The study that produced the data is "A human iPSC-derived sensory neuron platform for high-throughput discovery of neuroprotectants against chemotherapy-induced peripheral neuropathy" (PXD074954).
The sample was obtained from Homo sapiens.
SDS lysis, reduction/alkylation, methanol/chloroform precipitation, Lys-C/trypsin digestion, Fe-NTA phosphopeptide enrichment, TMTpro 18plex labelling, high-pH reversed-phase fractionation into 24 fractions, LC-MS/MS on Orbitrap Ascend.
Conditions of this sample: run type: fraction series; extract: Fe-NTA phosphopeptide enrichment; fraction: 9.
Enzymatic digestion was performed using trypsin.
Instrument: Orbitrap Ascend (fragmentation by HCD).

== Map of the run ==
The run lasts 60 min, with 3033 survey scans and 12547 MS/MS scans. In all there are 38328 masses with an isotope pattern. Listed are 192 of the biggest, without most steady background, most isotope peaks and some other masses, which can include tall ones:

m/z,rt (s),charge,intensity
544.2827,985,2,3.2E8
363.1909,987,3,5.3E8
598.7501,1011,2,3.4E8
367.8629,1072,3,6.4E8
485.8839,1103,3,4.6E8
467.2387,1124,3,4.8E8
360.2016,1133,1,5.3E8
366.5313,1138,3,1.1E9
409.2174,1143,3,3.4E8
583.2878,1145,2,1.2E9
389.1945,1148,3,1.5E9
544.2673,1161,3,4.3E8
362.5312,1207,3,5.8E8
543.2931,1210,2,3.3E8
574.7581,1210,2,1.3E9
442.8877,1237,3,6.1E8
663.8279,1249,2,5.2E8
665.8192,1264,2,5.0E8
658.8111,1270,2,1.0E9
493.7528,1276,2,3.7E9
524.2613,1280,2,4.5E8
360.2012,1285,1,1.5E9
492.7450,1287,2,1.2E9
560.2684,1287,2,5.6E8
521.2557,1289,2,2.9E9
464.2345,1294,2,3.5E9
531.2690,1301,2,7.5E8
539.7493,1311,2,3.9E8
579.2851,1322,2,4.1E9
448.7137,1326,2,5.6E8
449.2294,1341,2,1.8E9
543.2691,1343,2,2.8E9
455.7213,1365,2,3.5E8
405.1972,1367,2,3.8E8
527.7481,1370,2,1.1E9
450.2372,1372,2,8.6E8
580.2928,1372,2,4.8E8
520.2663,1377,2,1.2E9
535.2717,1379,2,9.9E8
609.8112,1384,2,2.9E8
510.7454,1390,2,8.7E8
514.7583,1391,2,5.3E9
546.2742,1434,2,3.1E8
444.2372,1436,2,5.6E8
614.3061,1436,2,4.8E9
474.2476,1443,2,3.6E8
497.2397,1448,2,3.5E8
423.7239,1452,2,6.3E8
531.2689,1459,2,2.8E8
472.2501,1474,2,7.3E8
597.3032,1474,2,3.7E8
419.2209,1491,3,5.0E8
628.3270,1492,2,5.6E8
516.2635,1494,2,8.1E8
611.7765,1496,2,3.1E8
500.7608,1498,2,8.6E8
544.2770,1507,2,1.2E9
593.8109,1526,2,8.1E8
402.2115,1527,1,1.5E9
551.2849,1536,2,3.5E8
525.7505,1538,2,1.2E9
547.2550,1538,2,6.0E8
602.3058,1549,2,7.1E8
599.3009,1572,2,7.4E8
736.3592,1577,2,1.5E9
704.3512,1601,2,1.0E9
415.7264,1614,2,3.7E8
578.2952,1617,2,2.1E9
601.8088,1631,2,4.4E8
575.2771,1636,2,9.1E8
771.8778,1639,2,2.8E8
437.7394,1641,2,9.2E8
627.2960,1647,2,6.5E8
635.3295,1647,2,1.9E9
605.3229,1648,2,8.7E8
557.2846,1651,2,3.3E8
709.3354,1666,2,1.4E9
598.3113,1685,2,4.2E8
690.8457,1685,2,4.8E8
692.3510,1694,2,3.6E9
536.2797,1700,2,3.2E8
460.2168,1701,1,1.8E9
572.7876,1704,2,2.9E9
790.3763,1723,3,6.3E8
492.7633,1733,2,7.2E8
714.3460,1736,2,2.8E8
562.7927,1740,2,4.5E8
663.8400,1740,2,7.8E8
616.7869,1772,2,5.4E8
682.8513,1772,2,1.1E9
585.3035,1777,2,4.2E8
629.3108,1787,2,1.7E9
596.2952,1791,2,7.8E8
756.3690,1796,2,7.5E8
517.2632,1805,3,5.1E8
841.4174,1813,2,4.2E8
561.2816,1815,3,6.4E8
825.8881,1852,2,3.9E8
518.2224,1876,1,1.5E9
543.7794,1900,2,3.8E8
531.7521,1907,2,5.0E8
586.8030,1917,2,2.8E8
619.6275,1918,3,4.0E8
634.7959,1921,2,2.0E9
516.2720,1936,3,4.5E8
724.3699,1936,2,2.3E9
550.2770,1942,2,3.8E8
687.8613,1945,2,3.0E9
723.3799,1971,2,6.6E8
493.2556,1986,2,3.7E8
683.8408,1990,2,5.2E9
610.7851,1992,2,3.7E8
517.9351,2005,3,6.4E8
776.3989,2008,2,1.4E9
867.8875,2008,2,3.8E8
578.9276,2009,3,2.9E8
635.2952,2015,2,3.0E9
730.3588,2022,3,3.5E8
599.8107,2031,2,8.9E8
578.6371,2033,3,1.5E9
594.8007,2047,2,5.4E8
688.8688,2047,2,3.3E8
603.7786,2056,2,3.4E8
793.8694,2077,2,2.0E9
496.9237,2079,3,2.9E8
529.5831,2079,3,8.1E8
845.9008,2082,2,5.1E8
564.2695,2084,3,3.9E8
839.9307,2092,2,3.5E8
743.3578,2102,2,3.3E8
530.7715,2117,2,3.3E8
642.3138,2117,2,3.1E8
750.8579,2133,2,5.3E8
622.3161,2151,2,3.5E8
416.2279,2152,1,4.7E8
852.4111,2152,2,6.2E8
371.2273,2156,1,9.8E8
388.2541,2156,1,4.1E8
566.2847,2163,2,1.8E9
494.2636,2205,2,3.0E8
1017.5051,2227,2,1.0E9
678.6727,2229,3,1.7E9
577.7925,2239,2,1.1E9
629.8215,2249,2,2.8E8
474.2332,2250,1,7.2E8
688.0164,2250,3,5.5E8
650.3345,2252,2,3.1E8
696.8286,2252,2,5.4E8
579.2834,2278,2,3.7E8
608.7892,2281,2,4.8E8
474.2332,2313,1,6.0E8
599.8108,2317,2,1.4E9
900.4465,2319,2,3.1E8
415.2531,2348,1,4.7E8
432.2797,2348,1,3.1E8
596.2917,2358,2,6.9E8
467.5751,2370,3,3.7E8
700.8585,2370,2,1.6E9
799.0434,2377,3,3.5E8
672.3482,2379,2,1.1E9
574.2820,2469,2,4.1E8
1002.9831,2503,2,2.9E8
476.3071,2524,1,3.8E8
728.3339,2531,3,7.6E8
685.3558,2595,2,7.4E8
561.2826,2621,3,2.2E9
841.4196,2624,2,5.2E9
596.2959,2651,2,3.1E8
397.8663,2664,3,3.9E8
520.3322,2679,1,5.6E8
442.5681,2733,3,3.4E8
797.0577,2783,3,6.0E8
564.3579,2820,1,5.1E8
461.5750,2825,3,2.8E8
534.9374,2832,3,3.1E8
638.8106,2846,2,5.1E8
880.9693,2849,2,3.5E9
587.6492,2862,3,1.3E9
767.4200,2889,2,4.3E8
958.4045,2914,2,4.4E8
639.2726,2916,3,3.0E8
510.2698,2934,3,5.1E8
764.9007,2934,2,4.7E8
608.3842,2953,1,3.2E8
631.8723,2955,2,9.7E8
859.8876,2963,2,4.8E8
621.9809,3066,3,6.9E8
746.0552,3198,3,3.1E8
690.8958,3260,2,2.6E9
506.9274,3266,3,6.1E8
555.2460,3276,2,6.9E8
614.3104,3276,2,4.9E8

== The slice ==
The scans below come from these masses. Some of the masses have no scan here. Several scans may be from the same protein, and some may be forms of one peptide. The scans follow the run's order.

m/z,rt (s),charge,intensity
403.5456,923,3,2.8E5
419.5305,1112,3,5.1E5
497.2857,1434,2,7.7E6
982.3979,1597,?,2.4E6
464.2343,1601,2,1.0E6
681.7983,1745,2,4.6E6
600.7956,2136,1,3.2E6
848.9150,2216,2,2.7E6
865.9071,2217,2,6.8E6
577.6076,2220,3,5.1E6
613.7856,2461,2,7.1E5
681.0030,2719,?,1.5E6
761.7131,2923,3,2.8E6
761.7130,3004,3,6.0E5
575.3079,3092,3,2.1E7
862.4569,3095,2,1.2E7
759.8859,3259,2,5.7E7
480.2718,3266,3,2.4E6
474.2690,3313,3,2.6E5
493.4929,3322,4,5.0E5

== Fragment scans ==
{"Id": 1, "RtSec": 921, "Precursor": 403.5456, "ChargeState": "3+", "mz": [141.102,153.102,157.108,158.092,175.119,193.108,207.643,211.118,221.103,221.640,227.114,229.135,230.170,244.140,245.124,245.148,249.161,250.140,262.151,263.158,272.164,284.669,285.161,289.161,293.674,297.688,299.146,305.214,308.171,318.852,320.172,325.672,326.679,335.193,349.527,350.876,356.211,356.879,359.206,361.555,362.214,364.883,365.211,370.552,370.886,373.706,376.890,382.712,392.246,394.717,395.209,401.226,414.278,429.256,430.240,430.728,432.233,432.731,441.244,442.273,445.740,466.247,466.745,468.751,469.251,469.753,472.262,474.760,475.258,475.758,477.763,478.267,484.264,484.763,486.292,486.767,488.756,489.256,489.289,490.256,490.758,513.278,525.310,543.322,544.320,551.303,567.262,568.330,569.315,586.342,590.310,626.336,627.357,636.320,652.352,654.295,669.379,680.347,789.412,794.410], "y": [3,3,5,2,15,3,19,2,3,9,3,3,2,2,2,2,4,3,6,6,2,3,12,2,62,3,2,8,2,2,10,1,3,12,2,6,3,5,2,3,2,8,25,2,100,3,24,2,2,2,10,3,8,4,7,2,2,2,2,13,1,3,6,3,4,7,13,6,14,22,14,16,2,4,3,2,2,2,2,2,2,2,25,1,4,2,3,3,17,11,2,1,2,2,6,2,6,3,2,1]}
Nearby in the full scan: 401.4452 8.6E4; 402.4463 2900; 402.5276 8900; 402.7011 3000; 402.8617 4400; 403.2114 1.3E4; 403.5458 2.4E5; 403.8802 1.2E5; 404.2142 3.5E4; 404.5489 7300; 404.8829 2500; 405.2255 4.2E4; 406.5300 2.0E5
Fragment assignments: 175.12 (y1+ +R), 262.15 (y2+ +S), 489.29 (y4+ +AR), 245.15 (y4++), 586.34 (y5+ +P), 293.67 (y5++), 442.27 (b1+ +(+304.21)-H), 221.64 (b1++), 157.11 (y1-H2O+), 158.09 (y1-NH3+), 244.14 (y2-H2O+), 245.12 (y2-NH3+), 401.23 (y3-NH3+), 472.26 (y4-NH3+), 568.33 (y5-H2O+), 569.32 (y5-NH3+), 284.67 (y5-H2O++), 285.16 (y5-NH3++), 669.38 (y6-H3PO4+), 335.19 (y6-H3PO4++), 525.31 (b2-H3PO4+), 263.16 (b2-H3PO4++), 414.28 (a1+), 370.89 (prec-H3PO4+++), 305.21 (cleaved tag)
Rank 1: (+304.21)-HT(+79.97)PARSR
Estimated confidence: 0.99
Protein: Transformer-2 protein homolog beta (TRA2B, P62995)

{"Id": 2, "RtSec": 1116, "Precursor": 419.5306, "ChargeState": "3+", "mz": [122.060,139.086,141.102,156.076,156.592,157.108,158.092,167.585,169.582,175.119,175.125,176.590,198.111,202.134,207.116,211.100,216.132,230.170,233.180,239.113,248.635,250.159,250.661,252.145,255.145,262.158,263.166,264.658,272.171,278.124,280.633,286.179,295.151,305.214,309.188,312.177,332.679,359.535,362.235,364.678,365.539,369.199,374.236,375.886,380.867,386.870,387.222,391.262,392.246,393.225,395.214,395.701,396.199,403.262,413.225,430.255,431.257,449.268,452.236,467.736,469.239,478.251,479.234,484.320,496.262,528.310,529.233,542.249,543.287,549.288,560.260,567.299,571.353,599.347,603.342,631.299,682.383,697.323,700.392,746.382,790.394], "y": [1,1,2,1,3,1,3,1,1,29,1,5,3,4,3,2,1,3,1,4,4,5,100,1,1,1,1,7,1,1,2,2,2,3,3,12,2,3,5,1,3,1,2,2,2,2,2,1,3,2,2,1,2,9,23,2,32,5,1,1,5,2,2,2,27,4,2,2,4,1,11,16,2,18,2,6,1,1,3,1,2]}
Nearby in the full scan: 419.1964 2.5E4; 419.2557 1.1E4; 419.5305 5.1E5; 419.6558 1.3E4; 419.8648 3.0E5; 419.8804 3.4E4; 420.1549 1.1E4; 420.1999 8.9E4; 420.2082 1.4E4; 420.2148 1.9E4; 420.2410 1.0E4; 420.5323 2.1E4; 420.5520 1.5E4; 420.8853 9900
Fragment assignments: 175.12 (y1+ +R), 312.18 (y2+ +H), 156.59 (y2++), 413.23 (y3+ +T), 207.12 (y3++), 560.26 (y4+ +M(+15.99)), 280.63 (y4++), 631.30 (y5+ +A), 364.68 (y6++ +P), 362.24 (b1+ +(+304.21)-G), 529.23 (b2+ +S(+79.97)), 697.32 (b4+ +PA), 157.11 (y1-H2O+), 158.09 (y1-NH3+), 295.15 (y2-NH3+), 395.21 (y3-H2O+), 396.20 (y3-NH3+), 198.11 (y3-H2O++), 496.26 (y4-CH4SO+), 542.25 (y4-H2O+), 248.64 (y4-CH4SO++), 567.30 (y5-CH4SO+), 332.68 (y6-CH4SO++), 431.26 (b2-H3PO4+), 528.31 (b3-H3PO4+), 599.35 (b4-H3PO4+), 746.38 (b5-H3PO4+), 386.87 (prec-H3PO4+++), 305.21 (cleaved tag)
Rank 1: (+304.21)-GS(+79.97)PAM(+15.99)THR
Estimated confidence: 0.99
Protein: Electrogenic sodium bicarbonate cotransporter 1 (SLC4A4, Q9Y6R1)

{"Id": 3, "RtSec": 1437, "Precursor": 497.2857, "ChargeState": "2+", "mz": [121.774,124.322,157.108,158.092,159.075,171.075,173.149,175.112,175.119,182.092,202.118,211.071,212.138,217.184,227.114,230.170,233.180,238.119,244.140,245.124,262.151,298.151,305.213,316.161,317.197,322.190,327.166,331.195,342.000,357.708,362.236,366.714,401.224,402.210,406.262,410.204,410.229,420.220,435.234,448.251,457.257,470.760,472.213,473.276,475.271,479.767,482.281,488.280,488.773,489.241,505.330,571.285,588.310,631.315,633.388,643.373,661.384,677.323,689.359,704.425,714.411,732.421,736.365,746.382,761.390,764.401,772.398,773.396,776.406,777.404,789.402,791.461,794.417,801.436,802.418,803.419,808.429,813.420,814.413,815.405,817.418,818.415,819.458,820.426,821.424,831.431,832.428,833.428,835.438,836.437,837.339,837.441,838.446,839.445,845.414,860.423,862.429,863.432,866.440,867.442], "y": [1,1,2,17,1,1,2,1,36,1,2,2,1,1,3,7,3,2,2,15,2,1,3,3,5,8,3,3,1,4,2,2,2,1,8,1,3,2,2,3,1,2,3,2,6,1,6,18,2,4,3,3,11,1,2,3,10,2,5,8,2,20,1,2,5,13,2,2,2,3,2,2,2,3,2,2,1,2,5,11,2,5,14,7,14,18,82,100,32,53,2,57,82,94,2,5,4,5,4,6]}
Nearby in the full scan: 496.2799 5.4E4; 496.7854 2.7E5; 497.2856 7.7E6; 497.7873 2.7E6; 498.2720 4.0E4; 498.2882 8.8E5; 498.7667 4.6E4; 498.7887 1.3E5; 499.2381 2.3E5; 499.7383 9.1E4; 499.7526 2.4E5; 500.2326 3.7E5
Fragment assignments: 175.12 (y1+ +R), 262.15 (y2+ +S), 420.22 (y4+ +SA), 489.24 (y5+ +S(-18.01)), 245.12 (y5++), 588.31 (y6+ +V), 406.26 (b1+ +(+304.21)-T), 505.33 (b2+ +V), 661.38 (b4+ +S(-18.01)S), 732.42 (b5+ +A), 819.46 (b6+ +S), 157.11 (y1-H2O+), 158.09 (y1-NH3+), 244.14 (y2-H2O+), 316.16 (y3-NH3+), 402.21 (y4-H2O+), 472.21 (y5-NH3+), 571.29 (y6-NH3+), 643.37 (b4-H2O+), 714.41 (b5-H2O+), 801.44 (b6-H2O+), 633.39 (a4+), 704.43 (a5+), 791.46 (a6+), 488.28 (prec-H2O++), 488.77 (prec-NH3++), 305.21 (cleaved tag)
Rank 1: (+304.21)-TVS(-18.01)SASR
Estimated confidence: 0.70
Could also be: (+304.21)-TVSS(-18.01)ASR, 0.15
The fragments leave the site open.
Protein: Electrogenic sodium bicarbonate cotransporter 1 (SLC4A4, Q9Y6R1)

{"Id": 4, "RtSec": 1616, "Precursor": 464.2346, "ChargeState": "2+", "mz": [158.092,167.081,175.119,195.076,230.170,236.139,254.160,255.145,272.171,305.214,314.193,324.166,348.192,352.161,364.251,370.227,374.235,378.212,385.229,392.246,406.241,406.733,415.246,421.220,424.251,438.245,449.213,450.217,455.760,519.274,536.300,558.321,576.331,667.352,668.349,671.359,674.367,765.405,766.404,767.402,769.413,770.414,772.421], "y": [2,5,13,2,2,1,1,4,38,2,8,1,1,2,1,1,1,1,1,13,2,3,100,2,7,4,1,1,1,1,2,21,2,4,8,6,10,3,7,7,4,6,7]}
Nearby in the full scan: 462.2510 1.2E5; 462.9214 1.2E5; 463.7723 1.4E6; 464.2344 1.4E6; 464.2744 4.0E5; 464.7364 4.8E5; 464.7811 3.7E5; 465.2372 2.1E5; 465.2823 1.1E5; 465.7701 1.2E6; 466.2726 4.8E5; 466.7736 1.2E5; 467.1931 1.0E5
Fragment assignments: no assignments
Rank 1: unidentified

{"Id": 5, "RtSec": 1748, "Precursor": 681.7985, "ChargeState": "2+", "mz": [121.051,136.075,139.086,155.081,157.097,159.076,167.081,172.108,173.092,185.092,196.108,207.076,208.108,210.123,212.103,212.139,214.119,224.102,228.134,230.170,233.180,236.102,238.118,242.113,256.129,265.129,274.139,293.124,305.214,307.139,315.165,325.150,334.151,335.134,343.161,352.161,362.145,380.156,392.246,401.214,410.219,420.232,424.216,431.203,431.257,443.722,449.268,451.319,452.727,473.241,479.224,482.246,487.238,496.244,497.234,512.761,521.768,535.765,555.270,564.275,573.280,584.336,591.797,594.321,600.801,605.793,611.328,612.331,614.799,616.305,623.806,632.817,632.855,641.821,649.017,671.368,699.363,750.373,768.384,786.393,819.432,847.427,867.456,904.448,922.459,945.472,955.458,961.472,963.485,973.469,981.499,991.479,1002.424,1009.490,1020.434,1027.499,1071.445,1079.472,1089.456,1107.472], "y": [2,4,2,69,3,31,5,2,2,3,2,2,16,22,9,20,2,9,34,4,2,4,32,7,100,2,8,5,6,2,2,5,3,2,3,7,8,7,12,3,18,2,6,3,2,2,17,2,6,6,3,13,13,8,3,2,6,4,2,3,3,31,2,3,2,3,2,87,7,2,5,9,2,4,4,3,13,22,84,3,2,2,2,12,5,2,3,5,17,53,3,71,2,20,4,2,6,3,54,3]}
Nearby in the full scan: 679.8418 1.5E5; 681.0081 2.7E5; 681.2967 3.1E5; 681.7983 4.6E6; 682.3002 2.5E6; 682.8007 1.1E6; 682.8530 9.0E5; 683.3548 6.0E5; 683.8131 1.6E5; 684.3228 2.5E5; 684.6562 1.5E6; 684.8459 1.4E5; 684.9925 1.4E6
Fragment assignments: no assignments
Rank 1: unknown

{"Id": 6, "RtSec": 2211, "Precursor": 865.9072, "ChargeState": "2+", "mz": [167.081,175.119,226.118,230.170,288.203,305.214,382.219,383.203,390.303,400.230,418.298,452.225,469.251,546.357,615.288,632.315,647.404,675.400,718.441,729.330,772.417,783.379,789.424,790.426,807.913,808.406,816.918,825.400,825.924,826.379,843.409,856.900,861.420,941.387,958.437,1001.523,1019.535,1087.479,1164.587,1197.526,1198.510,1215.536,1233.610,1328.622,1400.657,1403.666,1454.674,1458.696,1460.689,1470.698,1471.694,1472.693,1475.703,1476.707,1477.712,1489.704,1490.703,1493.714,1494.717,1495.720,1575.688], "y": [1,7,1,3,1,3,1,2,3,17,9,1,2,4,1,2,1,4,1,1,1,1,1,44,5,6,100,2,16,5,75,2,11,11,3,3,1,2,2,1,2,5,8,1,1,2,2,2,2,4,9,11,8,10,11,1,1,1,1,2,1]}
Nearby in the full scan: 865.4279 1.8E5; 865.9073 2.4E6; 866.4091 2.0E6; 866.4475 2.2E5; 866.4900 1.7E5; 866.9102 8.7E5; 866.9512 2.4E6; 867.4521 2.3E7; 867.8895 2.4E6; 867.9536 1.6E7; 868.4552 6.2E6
Fragment assignments: 175.12 (y1+ +R), 400.23 (y3+ +PQ), 941.39 (y7+), 418.30 (b1+ +(+304.21)-L), 546.36 (b2+ +Q), 675.40 (b3+ +E), 790.43 (b4+ +D), 1001.52 (b6+ +PN), 1164.59 (b7+ +Y), 382.22 (y3-H2O+), 383.20 (y3-NH3+), 469.25 (y4-H3PO4+), 632.32 (y5-H3PO4+), 843.41 (y7-H3PO4+), 958.44 (y8-H3PO4+), 1087.48 (y9-H3PO4+), 1215.54 (y10-H3PO4+), 772.42 (b4-H2O+), 1233.61 (b8-H3PO4+), 390.30 (a1+), 647.40 (a3+), 816.92 (prec-H3PO4++), 856.90 (prec-H2O++), 226.12 (int. PQ), 305.21 (cleaved tag)
Rank 1: (+304.21)-LQEDPNYS(+79.97)PQR
Estimated confidence: 0.99
Protein: Large proline-rich protein BAG6 (BAG6, P46379)

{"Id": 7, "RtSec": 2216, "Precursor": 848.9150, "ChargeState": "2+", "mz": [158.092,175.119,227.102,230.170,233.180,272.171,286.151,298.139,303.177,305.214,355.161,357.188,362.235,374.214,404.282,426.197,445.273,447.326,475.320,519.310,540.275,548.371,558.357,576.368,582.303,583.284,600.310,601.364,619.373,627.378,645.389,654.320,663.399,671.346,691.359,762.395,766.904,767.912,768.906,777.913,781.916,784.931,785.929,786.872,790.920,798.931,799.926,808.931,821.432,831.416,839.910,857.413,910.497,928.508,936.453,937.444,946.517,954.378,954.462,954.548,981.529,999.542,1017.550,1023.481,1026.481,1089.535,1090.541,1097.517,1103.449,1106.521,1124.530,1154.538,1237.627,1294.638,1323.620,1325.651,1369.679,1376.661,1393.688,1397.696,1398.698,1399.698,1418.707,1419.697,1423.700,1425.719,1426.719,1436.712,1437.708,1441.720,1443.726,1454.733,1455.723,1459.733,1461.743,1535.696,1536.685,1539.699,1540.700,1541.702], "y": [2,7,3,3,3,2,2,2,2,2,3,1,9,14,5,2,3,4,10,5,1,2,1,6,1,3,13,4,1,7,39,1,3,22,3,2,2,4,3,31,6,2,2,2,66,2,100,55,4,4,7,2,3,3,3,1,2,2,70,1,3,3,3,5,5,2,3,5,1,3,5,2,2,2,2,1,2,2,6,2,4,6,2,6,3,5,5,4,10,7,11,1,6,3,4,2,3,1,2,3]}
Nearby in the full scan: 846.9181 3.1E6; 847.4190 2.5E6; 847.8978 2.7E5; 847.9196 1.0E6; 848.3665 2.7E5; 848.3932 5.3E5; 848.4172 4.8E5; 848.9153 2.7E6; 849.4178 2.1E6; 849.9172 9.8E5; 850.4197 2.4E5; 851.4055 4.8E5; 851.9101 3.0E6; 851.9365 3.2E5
Fragment assignments: 175.12 (y1+ +R), 303.18 (y3+ +GA), 374.21 (y4+ +A), 600.31 (y6+ +PE), 671.35 (y7+ +A), 857.41 (y9+ +GE), 954.46 (y10+ +P), 362.24 (b1+ +(+304.21)-G), 475.32 (b2+ +L), 576.37 (b3+ +T), 1026.48 (b7+), 1097.52 (b8+ +A), 1323.62 (b10+ +PE), 158.09 (y1-NH3+), 286.15 (y3-NH3+), 357.19 (y4-NH3+), 582.30 (y6-H2O+), 583.28 (y6-NH3+), 654.32 (y7-NH3+), 936.45 (y10-H2O+), 937.44 (y10-NH3+), 1023.48 (y11-H3PO4+), 1103.45 (y11-H2O+), 1124.53 (y12-H3PO4+), 1237.63 (y13-H3PO4+), 558.36 (b3-H2O+), 645.39 (b4-H3PO4+), 928.51 (b7-H3PO4+), 999.54 (b8-H3PO4+), 447.33 (a2+), 548.37 (a3+), 799.93 (prec-H3PO4++), 839.91 (prec-H2O++), 227.10 (int. PE), 298.14 (int. EAP), 355.16 (int. PGEA), 426.20 (int. PEAGA), 305.21 (cleaved tag)
Rank 1: (+304.21)-GLTS(+79.97)PGEAPEAGAR
Estimated confidence: 0.99
Protein: Isoform 1 of PHD finger protein 1 (PHF1, O43189-2)

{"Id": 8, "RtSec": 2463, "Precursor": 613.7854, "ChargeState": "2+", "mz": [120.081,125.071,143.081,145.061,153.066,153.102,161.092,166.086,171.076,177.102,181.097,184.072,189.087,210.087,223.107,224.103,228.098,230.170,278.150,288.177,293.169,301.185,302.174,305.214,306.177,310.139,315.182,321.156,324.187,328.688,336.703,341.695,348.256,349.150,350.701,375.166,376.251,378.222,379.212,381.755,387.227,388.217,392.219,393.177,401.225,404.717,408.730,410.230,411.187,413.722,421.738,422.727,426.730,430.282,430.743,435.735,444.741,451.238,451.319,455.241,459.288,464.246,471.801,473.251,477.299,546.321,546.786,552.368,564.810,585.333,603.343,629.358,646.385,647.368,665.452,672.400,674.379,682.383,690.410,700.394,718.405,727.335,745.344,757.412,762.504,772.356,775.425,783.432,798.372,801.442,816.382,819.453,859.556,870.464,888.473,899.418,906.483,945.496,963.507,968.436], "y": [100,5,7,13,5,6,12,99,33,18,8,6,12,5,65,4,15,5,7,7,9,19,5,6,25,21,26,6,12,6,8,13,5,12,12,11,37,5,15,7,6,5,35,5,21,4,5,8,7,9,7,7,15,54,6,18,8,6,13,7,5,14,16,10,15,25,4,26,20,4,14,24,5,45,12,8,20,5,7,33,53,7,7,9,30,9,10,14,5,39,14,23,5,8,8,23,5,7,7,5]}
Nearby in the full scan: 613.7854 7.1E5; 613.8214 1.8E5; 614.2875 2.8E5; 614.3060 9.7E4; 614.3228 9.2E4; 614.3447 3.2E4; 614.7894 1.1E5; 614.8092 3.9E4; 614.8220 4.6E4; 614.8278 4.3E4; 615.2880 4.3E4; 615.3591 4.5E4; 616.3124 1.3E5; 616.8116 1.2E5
Fragment assignments: 166.09 (y1+ +F), 223.11 (y2+ +G), 310.14 (y3+ +S), 411.19 (y4+ +T), 376.25 (b1+ +(+304.21)-A), 477.30 (b2+ +T), 745.34 (b4+ +S(+79.97)T), 816.38 (b5+ +A), 393.18 (y4-H2O+), 459.29 (b2-H2O+), 546.32 (b3-H3PO4+), 647.37 (b4-H3PO4+), 727.34 (b4-H2O+), 718.41 (b5-H3PO4+), 798.37 (b5-H2O+), 819.45 (b6-H3PO4+), 899.42 (b6-H2O+), 906.48 (b7-H3PO4+), 963.51 (b8-H3PO4+), 348.26 (a1+), 120.08 (immonium F), 305.21 (cleaved tag)
Rank 1: (+304.21)-ATS(+79.97)TATSGF
Estimated confidence: 0.95
Protein: Peroxisomal multifunctional enzyme type 2 (HSD17B4, P51659)

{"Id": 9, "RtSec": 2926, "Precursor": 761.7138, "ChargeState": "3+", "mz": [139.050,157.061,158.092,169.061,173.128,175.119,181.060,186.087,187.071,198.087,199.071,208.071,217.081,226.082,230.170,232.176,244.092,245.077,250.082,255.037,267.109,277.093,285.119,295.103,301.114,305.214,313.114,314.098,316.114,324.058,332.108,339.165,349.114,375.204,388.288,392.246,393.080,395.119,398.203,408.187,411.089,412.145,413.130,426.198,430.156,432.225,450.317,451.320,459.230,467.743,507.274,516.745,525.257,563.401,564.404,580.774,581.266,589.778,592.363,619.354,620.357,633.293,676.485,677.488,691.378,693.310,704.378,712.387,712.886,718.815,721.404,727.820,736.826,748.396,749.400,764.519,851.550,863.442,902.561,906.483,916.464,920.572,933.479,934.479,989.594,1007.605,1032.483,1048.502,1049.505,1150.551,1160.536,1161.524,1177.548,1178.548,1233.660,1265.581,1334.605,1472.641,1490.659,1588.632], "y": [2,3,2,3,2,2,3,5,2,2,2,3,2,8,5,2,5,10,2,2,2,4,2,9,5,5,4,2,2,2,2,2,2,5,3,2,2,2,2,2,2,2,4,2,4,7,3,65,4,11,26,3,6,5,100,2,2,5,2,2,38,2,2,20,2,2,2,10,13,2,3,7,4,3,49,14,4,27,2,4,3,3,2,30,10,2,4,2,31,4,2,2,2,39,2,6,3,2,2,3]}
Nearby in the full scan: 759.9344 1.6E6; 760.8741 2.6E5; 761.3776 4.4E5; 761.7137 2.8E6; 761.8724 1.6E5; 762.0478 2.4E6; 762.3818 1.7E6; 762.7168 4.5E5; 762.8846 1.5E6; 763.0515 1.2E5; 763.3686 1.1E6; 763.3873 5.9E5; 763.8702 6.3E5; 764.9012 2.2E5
Fragment assignments: 451.32 (y1+ +K(+304.21)), 564.40 (y2+ +L), 677.49 (y3+ +I), 764.52 (y4+ +S), 851.55 (y5+ +S), 392.25 (b1+ +(+304.21)-S), 507.27 (b2+ +D), 620.36 (b3+ +I), 749.40 (b4+ +E), 863.44 (b5+ +N), 934.48 (b6+ +A), 1049.51 (b7+ +D), 1178.55 (b8+ +E), 1265.58 (b9+ +S), 920.57 (y6-H3PO4+), 1007.61 (y7-H3PO4+), 916.46 (b6-H2O+), 1032.48 (b7-NH3+), 1160.54 (b8-H2O+), 1161.52 (b8-NH3+), 1334.61 (b10-H3PO4+), 1588.63 (b12-H2O+), 592.36 (a3+), 721.40 (a4+), 906.48 (a6+), 1150.55 (a8+), 158.09 (int. NA-CO), 186.09 (int. NA), 187.07 (int. AD), 199.07 (int. ES-H2O), 217.08 (int. ES), 226.08 (int. EN-H2O), 244.09 (int. EN), 245.08 (int. DE), 255.04 (int. SS(+79.97)), 301.11 (int. NAD), 314.10 (int. DES-H2O), 316.11 (int. ADE), 332.11 (int. DES), 430.16 (int. ENAD), 305.21 (cleaved tag)
Rank 1: (+304.21)-SDIENADESS(+79.97)SSILK(+304.21)
Estimated confidence: 0.95
Protein: Electrogenic sodium bicarbonate cotransporter 1 (SLC4A4, Q9Y6R1)

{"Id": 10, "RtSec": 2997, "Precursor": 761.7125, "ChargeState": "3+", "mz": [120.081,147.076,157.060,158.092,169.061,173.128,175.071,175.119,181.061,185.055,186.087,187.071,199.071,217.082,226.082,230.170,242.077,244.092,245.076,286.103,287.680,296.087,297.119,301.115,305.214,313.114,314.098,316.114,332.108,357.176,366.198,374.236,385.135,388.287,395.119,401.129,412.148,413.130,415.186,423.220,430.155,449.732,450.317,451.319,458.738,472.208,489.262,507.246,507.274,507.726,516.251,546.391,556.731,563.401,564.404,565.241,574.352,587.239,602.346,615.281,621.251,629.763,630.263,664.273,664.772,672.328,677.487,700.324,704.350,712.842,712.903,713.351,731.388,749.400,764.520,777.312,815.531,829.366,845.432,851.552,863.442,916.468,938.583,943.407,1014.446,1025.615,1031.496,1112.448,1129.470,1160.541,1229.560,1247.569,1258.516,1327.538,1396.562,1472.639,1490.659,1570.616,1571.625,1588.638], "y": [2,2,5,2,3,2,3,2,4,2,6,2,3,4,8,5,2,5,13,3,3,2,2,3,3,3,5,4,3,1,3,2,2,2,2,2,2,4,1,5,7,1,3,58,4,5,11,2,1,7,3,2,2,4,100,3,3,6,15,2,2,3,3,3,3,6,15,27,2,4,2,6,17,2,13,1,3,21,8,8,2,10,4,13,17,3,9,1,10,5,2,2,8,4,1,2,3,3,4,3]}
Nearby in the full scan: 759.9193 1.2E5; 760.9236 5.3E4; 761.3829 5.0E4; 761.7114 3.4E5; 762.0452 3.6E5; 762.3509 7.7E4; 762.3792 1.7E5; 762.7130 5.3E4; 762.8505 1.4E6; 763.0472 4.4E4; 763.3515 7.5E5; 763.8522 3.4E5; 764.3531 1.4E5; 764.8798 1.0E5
Same precursor as scan 9. A modification may sit on another residue here, which would move the fragments between the two sites. The peaks in common include that scan's y1+, y2+, y3+, y4+ and y5+.
Fragment assignments: 451.32 (y1+ +K(+304.21)), 564.40 (y2+ +L), 677.49 (y3+ +I), 764.52 (y4+ +S), 851.55 (y5+ +S), 938.58 (y6+ +S), 1025.62 (y7+ +S), 472.21 (b1+ +(+304.21)-S(+79.97)), 587.24 (b2+ +D), 700.32 (b3+ +I), 829.37 (b4+ +E), 943.41 (b5+ +N), 1014.45 (b6+ +A), 1129.47 (b7+ +D), 1258.52 (b8+ +E), 546.39 (y2-H2O+), 489.26 (b2-H3PO4+), 602.35 (b3-H3PO4+), 731.39 (b4-H3PO4+), 845.43 (b5-H3PO4+), 916.47 (b6-H3PO4+), 1031.50 (b7-H3PO4+), 1112.45 (b7-NH3+), 1160.54 (b8-H3PO4+), 1247.57 (b9-H3PO4+), 1327.54 (b9-H2O+), 1588.64 (b12-H2O+), 672.33 (a3+), 147.08 (int. SS-CO), 157.06 (int. SS-H2O), 158.09 (int. NA-CO), 175.07 (int. SS), 186.09 (int. NA), 187.07 (int. AD), 199.07 (int. ES-H2O), 217.08 (int. ES), 226.08 (int. EN-H2O), 244.09 (int. EN), 245.08 (int. DE), 301.12 (int. NAD), 314.10 (int. DES-H2O), 316.11 (int. ADE), 332.11 (int. DES), 357.18 (int. IEN), 430.16 (int. ENAD), 305.21 (cleaved tag)
Rank 1: (+304.21)-S(+79.97)DIENADESSSSILK(+304.21)
Estimated confidence: 0.99
Protein: Electrogenic sodium bicarbonate cotransporter 1 (SLC4A4, Q9Y6R1)

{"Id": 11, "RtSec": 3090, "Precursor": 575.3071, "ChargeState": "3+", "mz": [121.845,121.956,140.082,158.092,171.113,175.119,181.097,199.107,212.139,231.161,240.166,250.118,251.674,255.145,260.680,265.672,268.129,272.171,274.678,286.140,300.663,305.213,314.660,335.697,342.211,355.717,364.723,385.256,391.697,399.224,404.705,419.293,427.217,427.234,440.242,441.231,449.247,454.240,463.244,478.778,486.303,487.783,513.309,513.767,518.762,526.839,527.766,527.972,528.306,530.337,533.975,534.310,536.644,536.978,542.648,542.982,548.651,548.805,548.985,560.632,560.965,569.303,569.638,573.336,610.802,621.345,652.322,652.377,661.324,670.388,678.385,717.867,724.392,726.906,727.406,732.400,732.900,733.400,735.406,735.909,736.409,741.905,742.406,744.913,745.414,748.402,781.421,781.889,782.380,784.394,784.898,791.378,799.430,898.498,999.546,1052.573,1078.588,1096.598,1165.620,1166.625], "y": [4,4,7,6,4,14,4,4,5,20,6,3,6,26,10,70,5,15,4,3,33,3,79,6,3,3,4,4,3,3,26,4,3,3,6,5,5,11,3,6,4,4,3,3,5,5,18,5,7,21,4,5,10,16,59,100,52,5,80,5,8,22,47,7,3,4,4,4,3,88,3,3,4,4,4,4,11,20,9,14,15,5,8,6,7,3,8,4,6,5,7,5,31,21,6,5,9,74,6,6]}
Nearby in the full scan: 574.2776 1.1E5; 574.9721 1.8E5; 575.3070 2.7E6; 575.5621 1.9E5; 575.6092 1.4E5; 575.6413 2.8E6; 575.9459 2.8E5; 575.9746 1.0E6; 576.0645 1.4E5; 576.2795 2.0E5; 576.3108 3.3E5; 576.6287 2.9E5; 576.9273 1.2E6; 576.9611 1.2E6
Fragment assignments: 175.12 (y1+ +R), 272.17 (y2+ +P), 385.26 (y3+ +L), 486.30 (y4+ +T), 573.34 (y5+ +S), 670.39 (y6+ +P), 335.70 (y6++), 799.43 (y7+ +E), 898.50 (y8+ +V), 999.55 (y9+ +T), 1096.60 (y10+ +P), 548.81 (y10++), 231.16 (b1++ +(+304.21)-R), 314.66 (b2++ +S(+79.97)), 463.24 (b5++ +PTV), 527.77 (b6++ +E), 158.09 (y1-NH3+), 255.15 (y2-NH3+), 652.38 (y6-H2O+), 781.42 (y7-H2O+), 1078.59 (y10-H2O+), 1165.62 (y11-H3PO4+), 530.34 (b2-H3PO4+), 265.67 (b2-H3PO4++), 364.72 (b4-H3PO4++), 404.71 (b4-H2O++), 454.24 (b5-H2O++), 478.78 (b6-H3PO4++), 518.76 (b6-H2O++), 610.80 (b8-H2O++), 621.35 (b9-H3PO4++), 661.32 (b9-H2O++), 717.87 (b10-H2O++), 542.65 (prec-H3PO4+++), 569.30 (prec-H2O+++), 171.11 (int. PT-CO), 181.10 (int. PT-H2O), 199.11 (int. PT), 268.13 (int. PST-H2O), 286.14 (int. PST), 399.22 (int. PSTL), 427.22 (int. PTVE), 305.21 (cleaved tag), 542.98 (prec-H3PO4+++ iso1), 1166.63 (y11-H3PO4+ iso1)
Rank 1: (+304.21)-RS(+79.97)PTVEPSTLPR
Estimated confidence: 0.99
Protein: Uncharacterized protein KIAA1671 (KIAA1671, Q9BY89)

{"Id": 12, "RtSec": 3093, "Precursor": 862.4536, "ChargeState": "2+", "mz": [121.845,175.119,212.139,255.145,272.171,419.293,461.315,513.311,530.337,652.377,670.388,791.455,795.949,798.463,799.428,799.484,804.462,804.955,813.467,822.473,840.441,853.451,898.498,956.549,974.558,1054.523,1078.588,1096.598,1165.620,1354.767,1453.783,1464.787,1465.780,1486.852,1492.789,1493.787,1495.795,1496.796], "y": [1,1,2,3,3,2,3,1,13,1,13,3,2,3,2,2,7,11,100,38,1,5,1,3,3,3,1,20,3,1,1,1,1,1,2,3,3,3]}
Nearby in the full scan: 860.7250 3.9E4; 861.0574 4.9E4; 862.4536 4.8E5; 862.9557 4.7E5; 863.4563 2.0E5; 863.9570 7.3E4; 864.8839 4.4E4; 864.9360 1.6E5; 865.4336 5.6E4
The same neutral mass as scan 11, at another charge and at about the same time. Recurring here: scan 11's y1+, y2+, y6+, y7+, y8+ and y10+.
Fragment assignments: 175.12 (y1+ +R), 272.17 (y2+ +P), 670.39 (y6+), 799.43 (y7+ +E), 898.50 (y8+ +V), 1096.60 (y10+ +PT), 461.32 (b1+ +(+304.21)-R), 1054.52 (b6+), 255.15 (y2-NH3+), 652.38 (y6-H2O+), 1078.59 (y10-H2O+), 1165.62 (y11-H3PO4+), 530.34 (b2-H3PO4+), 956.55 (b6-H3PO4+), 1354.77 (b10-H3PO4+), 813.47 (prec-H3PO4++), 853.45 (prec-H2O++)
Rank 1: (+304.21)-RS(+79.97)PTVEPSTLPR
Estimated confidence: 0.99
Protein: Uncharacterized protein KIAA1671 (KIAA1671, Q9BY89)

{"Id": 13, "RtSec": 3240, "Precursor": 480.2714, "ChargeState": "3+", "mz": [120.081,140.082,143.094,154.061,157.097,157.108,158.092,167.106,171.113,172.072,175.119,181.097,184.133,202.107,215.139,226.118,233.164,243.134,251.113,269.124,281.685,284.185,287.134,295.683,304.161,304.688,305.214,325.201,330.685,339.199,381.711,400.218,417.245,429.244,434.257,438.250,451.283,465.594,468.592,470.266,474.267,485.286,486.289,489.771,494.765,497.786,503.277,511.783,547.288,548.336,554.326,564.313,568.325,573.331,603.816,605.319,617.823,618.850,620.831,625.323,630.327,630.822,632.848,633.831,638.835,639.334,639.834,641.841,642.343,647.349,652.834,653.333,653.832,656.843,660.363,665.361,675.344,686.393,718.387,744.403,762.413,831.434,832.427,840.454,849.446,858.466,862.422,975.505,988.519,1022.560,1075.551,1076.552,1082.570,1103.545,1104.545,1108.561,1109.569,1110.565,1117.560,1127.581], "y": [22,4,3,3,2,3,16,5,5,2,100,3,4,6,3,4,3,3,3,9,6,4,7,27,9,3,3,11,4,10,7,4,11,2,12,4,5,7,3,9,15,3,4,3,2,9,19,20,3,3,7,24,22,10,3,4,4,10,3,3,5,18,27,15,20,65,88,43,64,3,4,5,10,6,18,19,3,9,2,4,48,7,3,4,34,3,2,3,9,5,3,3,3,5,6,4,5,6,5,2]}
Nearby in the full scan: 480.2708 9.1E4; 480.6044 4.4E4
Fragment assignments: 175.12 (y1+ +R), 304.16 (y2+ +E), 417.25 (y3+ +L), 564.31 (y4+ +F), 665.36 (y5+ +T), 762.41 (y6+ +P), 381.71 (y6++), 849.45 (y7+ +S), 503.28 (y8++ +R), 434.26 (b1+ +(+304.21)-E), 295.68 (b2++ +R), 339.20 (b3++ +S), 438.25 (b5++ +PT), 1022.56 (b6+ +F), 511.78 (b6++), 568.33 (b7++ +L), 632.85 (b8++ +E), 157.11 (y1-H2O+), 158.09 (y1-NH3+), 287.13 (y2-NH3+), 400.22 (y3-NH3+), 547.29 (y4-NH3+), 647.35 (y5-H2O+), 744.40 (y6-H2O+), 831.43 (y7-H2O+), 832.43 (y7-NH3+), 988.52 (y8-NH3+), 494.77 (y8-NH3++), 573.33 (b2-NH3+), 660.36 (b3-NH3+), 330.69 (b3-NH3++), 858.47 (b5-NH3+), 429.24 (b5-H2O++), 474.27 (prec-H2O+++), 215.14 (int. LE-CO), 243.13 (int. LE), 120.08 (immonium F), 305.21 (cleaved tag)
Rank 1: (+304.21)-ERSPTFLER
Estimated confidence: 0.99
Protein: Electrogenic sodium bicarbonate cotransporter 1 (SLC4A4, Q9Y6R1)

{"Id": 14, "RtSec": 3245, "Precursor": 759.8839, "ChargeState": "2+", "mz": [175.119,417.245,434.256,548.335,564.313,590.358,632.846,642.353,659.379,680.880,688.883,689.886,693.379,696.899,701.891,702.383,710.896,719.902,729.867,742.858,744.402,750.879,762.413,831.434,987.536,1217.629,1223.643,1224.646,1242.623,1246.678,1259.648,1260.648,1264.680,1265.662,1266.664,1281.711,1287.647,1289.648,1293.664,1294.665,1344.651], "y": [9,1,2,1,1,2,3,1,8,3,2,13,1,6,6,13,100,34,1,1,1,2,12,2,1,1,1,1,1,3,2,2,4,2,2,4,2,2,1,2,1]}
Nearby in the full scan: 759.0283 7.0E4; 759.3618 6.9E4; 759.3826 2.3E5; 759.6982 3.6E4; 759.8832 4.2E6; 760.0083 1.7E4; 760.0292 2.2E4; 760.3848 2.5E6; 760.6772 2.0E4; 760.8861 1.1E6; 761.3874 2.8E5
Relative to scan 13, this peptide measures about 79.96 Da heavier. Recurring here: scan 13's b1+, y1+, y3+, y4+ and y6+.
Fragment assignments: 175.12 (y1+ +R), 417.25 (y3+ +LE), 564.31 (y4+ +F), 762.41 (y6+ +PT), 434.26 (b1+ +(+304.21)-E), 590.36 (b2+ +R), 1344.65 (b8+), 744.40 (y6-H2O+), 831.43 (y7-H3PO4+), 987.54 (y8-H3PO4+), 659.38 (b3-H3PO4+), 1246.68 (b8-H3PO4+), 710.90 (prec-H3PO4++), 750.88 (prec-H2O++)
Rank 1: (+304.21)-ERS(+79.97)PTFLER
Estimated confidence: 0.99
Protein: Electrogenic sodium bicarbonate cotransporter 1 (SLC4A4, Q9Y6R1)

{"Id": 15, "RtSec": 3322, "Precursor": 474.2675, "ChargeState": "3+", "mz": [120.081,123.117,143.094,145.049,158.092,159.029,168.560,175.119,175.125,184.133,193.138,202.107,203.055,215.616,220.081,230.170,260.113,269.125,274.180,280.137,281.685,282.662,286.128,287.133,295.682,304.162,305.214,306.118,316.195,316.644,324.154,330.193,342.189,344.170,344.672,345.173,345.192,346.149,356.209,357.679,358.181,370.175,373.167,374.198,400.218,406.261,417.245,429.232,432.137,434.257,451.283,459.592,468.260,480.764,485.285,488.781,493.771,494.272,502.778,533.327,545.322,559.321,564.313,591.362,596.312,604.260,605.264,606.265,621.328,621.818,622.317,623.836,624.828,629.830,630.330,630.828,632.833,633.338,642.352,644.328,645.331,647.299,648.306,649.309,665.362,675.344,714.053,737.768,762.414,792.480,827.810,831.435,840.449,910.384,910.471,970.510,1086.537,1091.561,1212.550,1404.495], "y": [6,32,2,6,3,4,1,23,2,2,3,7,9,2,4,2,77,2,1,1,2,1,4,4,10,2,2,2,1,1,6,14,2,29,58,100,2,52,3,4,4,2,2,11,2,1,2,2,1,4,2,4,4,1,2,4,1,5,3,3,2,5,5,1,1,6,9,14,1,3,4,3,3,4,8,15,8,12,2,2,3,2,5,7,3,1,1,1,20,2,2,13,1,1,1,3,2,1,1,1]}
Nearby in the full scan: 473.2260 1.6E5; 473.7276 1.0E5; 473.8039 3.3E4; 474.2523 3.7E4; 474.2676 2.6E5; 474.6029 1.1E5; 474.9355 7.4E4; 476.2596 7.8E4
Against scan 13, the neutral mass is about 18.01 Da lighter. Shared peaks include that scan's b1+, b2++, y1+, y2+, y3+, y4+, y5+ and y6+. Shifted by that mass, divided by the ion's charge: that scan's b3++ to 330.19, b6++ to 502.78, b7++ to 559.32, b8++ to 623.84, y7+ to 831.44.
Fragment assignments: 175.12 (y1+ +R), 304.16 (y2+ +E), 417.25 (y3+ +L), 564.31 (y4+ +F), 282.66 (y4++), 665.36 (y5+ +T), 762.41 (y6+ +P), 831.44 (y7+ +S(-18.01)), 494.27 (y8++ +R), 434.26 (b1+ +(+304.21)-E), 295.68 (b2++ +R), 330.19 (b3++ +S(-18.01)), 502.78 (b6++ +PTF), 559.32 (b7++ +L), 623.84 (b8++ +E), 158.09 (y1-NH3+), 287.13 (y2-NH3+), 400.22 (y3-NH3+), 970.51 (y8-NH3+), 642.35 (b3-NH3+), 840.45 (b5-NH3+), 493.77 (b6-H2O++), 406.26 (a1+), 468.26 (prec-H2O+++), 120.08 (immonium F), 305.21 (cleaved tag)
Rank 1: (+304.21)-ERS(-18.01)PTFLER
Estimated confidence: 0.90
Protein: Electrogenic sodium bicarbonate cotransporter 1 (SLC4A4, Q9Y6R1)

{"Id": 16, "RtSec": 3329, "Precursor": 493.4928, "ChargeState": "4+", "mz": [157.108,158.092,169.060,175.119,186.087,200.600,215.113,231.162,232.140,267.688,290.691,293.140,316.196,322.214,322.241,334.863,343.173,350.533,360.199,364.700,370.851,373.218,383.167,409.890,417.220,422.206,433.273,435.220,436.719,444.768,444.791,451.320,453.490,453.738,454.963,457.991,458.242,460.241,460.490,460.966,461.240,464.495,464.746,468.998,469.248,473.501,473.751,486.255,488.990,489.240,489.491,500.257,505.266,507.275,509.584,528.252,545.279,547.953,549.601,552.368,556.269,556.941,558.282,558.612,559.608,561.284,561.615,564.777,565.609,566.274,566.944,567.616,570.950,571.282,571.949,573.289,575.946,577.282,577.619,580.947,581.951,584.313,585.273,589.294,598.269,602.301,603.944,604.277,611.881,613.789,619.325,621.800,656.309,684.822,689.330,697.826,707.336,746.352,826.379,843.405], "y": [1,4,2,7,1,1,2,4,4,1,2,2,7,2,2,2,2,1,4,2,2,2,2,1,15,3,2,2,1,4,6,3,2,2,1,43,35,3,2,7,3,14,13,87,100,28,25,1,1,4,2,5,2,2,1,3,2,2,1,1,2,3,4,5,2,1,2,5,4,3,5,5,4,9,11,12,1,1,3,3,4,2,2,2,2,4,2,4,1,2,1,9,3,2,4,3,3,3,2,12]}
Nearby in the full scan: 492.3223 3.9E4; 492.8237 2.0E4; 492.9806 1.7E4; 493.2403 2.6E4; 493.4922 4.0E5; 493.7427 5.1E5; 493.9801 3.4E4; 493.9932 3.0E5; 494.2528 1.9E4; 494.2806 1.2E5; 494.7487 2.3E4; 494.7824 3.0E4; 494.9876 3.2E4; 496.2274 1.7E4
Fragment assignments: 175.12 (y1+ +R), 232.14 (y2+ +G), 360.20 (y3+ +Q), 417.22 (y4+ +G), 545.28 (y5+ +Q), 602.30 (y6+ +G), 689.33 (y7+ +S), 746.35 (y8+ +G), 500.26 (y10++ +RP), 621.80 (y12++ +NE), 231.16 (b1++ +(+304.21)-R), 843.41 (b4+ +TS(+79.97)N), 422.21 (b4++), 564.78 (b6++ +ER), 157.11 (y1-H2O+), 158.09 (y1-NH3+), 215.11 (y2-NH3+), 343.17 (y3-NH3+), 200.60 (y4-NH3++), 528.25 (y5-NH3+), 585.27 (y6-NH3+), 293.14 (y6-NH3++), 656.31 (y13-H3PO4++), 316.20 (b3-H3PO4++), 826.38 (b4-NH3+), 373.22 (b4-H3PO4++), 556.27 (b6-NH3++), 469.00 (prec-H3PO4++++), 488.99 (prec-H2O++++), 489.24 (prec-NH3++++), 469.25 (prec-H3PO4++++ iso1), 489.49 (prec-NH3++++ iso1)
Rank 1: (+304.21)-RTS(+79.97)NERPGSGQGQGR
Estimated confidence: 0.85
Could also be: (+304.21)-RT(+79.97)SNERPGSGQGQGR, 0.15
The fragments leave the site open.
Protein: Smad nuclear-interacting protein 1 (SNIP1, Q8TAD8)

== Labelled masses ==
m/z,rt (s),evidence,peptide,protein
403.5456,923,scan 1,(+304.21)-HT(+79.97)PARSR,TRA2B
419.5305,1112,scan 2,(+304.21)-GS(+79.97)PAM(+15.99)THR,SLC4A4
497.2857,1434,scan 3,(+304.21)-TVS(-18.01)SASR (site uncertain),SLC4A4
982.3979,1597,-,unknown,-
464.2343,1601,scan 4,unknown,-
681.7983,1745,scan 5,unknown,-
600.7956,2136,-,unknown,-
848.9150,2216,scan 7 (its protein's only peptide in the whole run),(+304.21)-GLTS(+79.97)PGEAPEAGAR,PHF1 (rests on one peptide)
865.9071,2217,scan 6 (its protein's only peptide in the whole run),(+304.21)-LQEDPNYS(+79.97)PQR,BAG6 (rests on one peptide)
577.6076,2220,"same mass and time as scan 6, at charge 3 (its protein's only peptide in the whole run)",(+304.21)-LQEDPNYS(+79.97)PQR,BAG6 (rests on one peptide)
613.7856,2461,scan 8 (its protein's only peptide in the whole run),(+304.21)-ATS(+79.97)TATSGF,HSD17B4 (rests on one peptide)
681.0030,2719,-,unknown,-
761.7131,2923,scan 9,(+304.21)-SDIENADESS(+79.97)SSILK(+304.21),SLC4A4
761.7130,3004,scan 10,(+304.21)-S(+79.97)DIENADESSSSILK(+304.21),SLC4A4
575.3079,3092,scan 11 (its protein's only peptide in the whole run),(+304.21)-RS(+79.97)PTVEPSTLPR,KIAA1671 (rests on one peptide)
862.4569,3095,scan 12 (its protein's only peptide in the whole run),(+304.21)-RS(+79.97)PTVEPSTLPR,KIAA1671 (rests on one peptide)
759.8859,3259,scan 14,(+304.21)-ERS(+79.97)PTFLER,SLC4A4
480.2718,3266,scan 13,(+304.21)-ERSPTFLER,SLC4A4
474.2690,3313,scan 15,(+304.21)-ERS(-18.01)PTFLER,SLC4A4
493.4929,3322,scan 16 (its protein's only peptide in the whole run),(+304.21)-RTS(+79.97)NERPGSGQGQGR (site uncertain),SNIP1 (rests on one peptide)

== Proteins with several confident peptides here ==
- Scans 2, 3, 9, 10, 13, 14 and 15: 4 peptides of Electrogenic sodium bicarbonate cotransporter 1 (SLC4A4, Q9Y6R1). These scans cover residues 68-82, 230-236, 244-251 and 1067-1075 of its 1079 residues.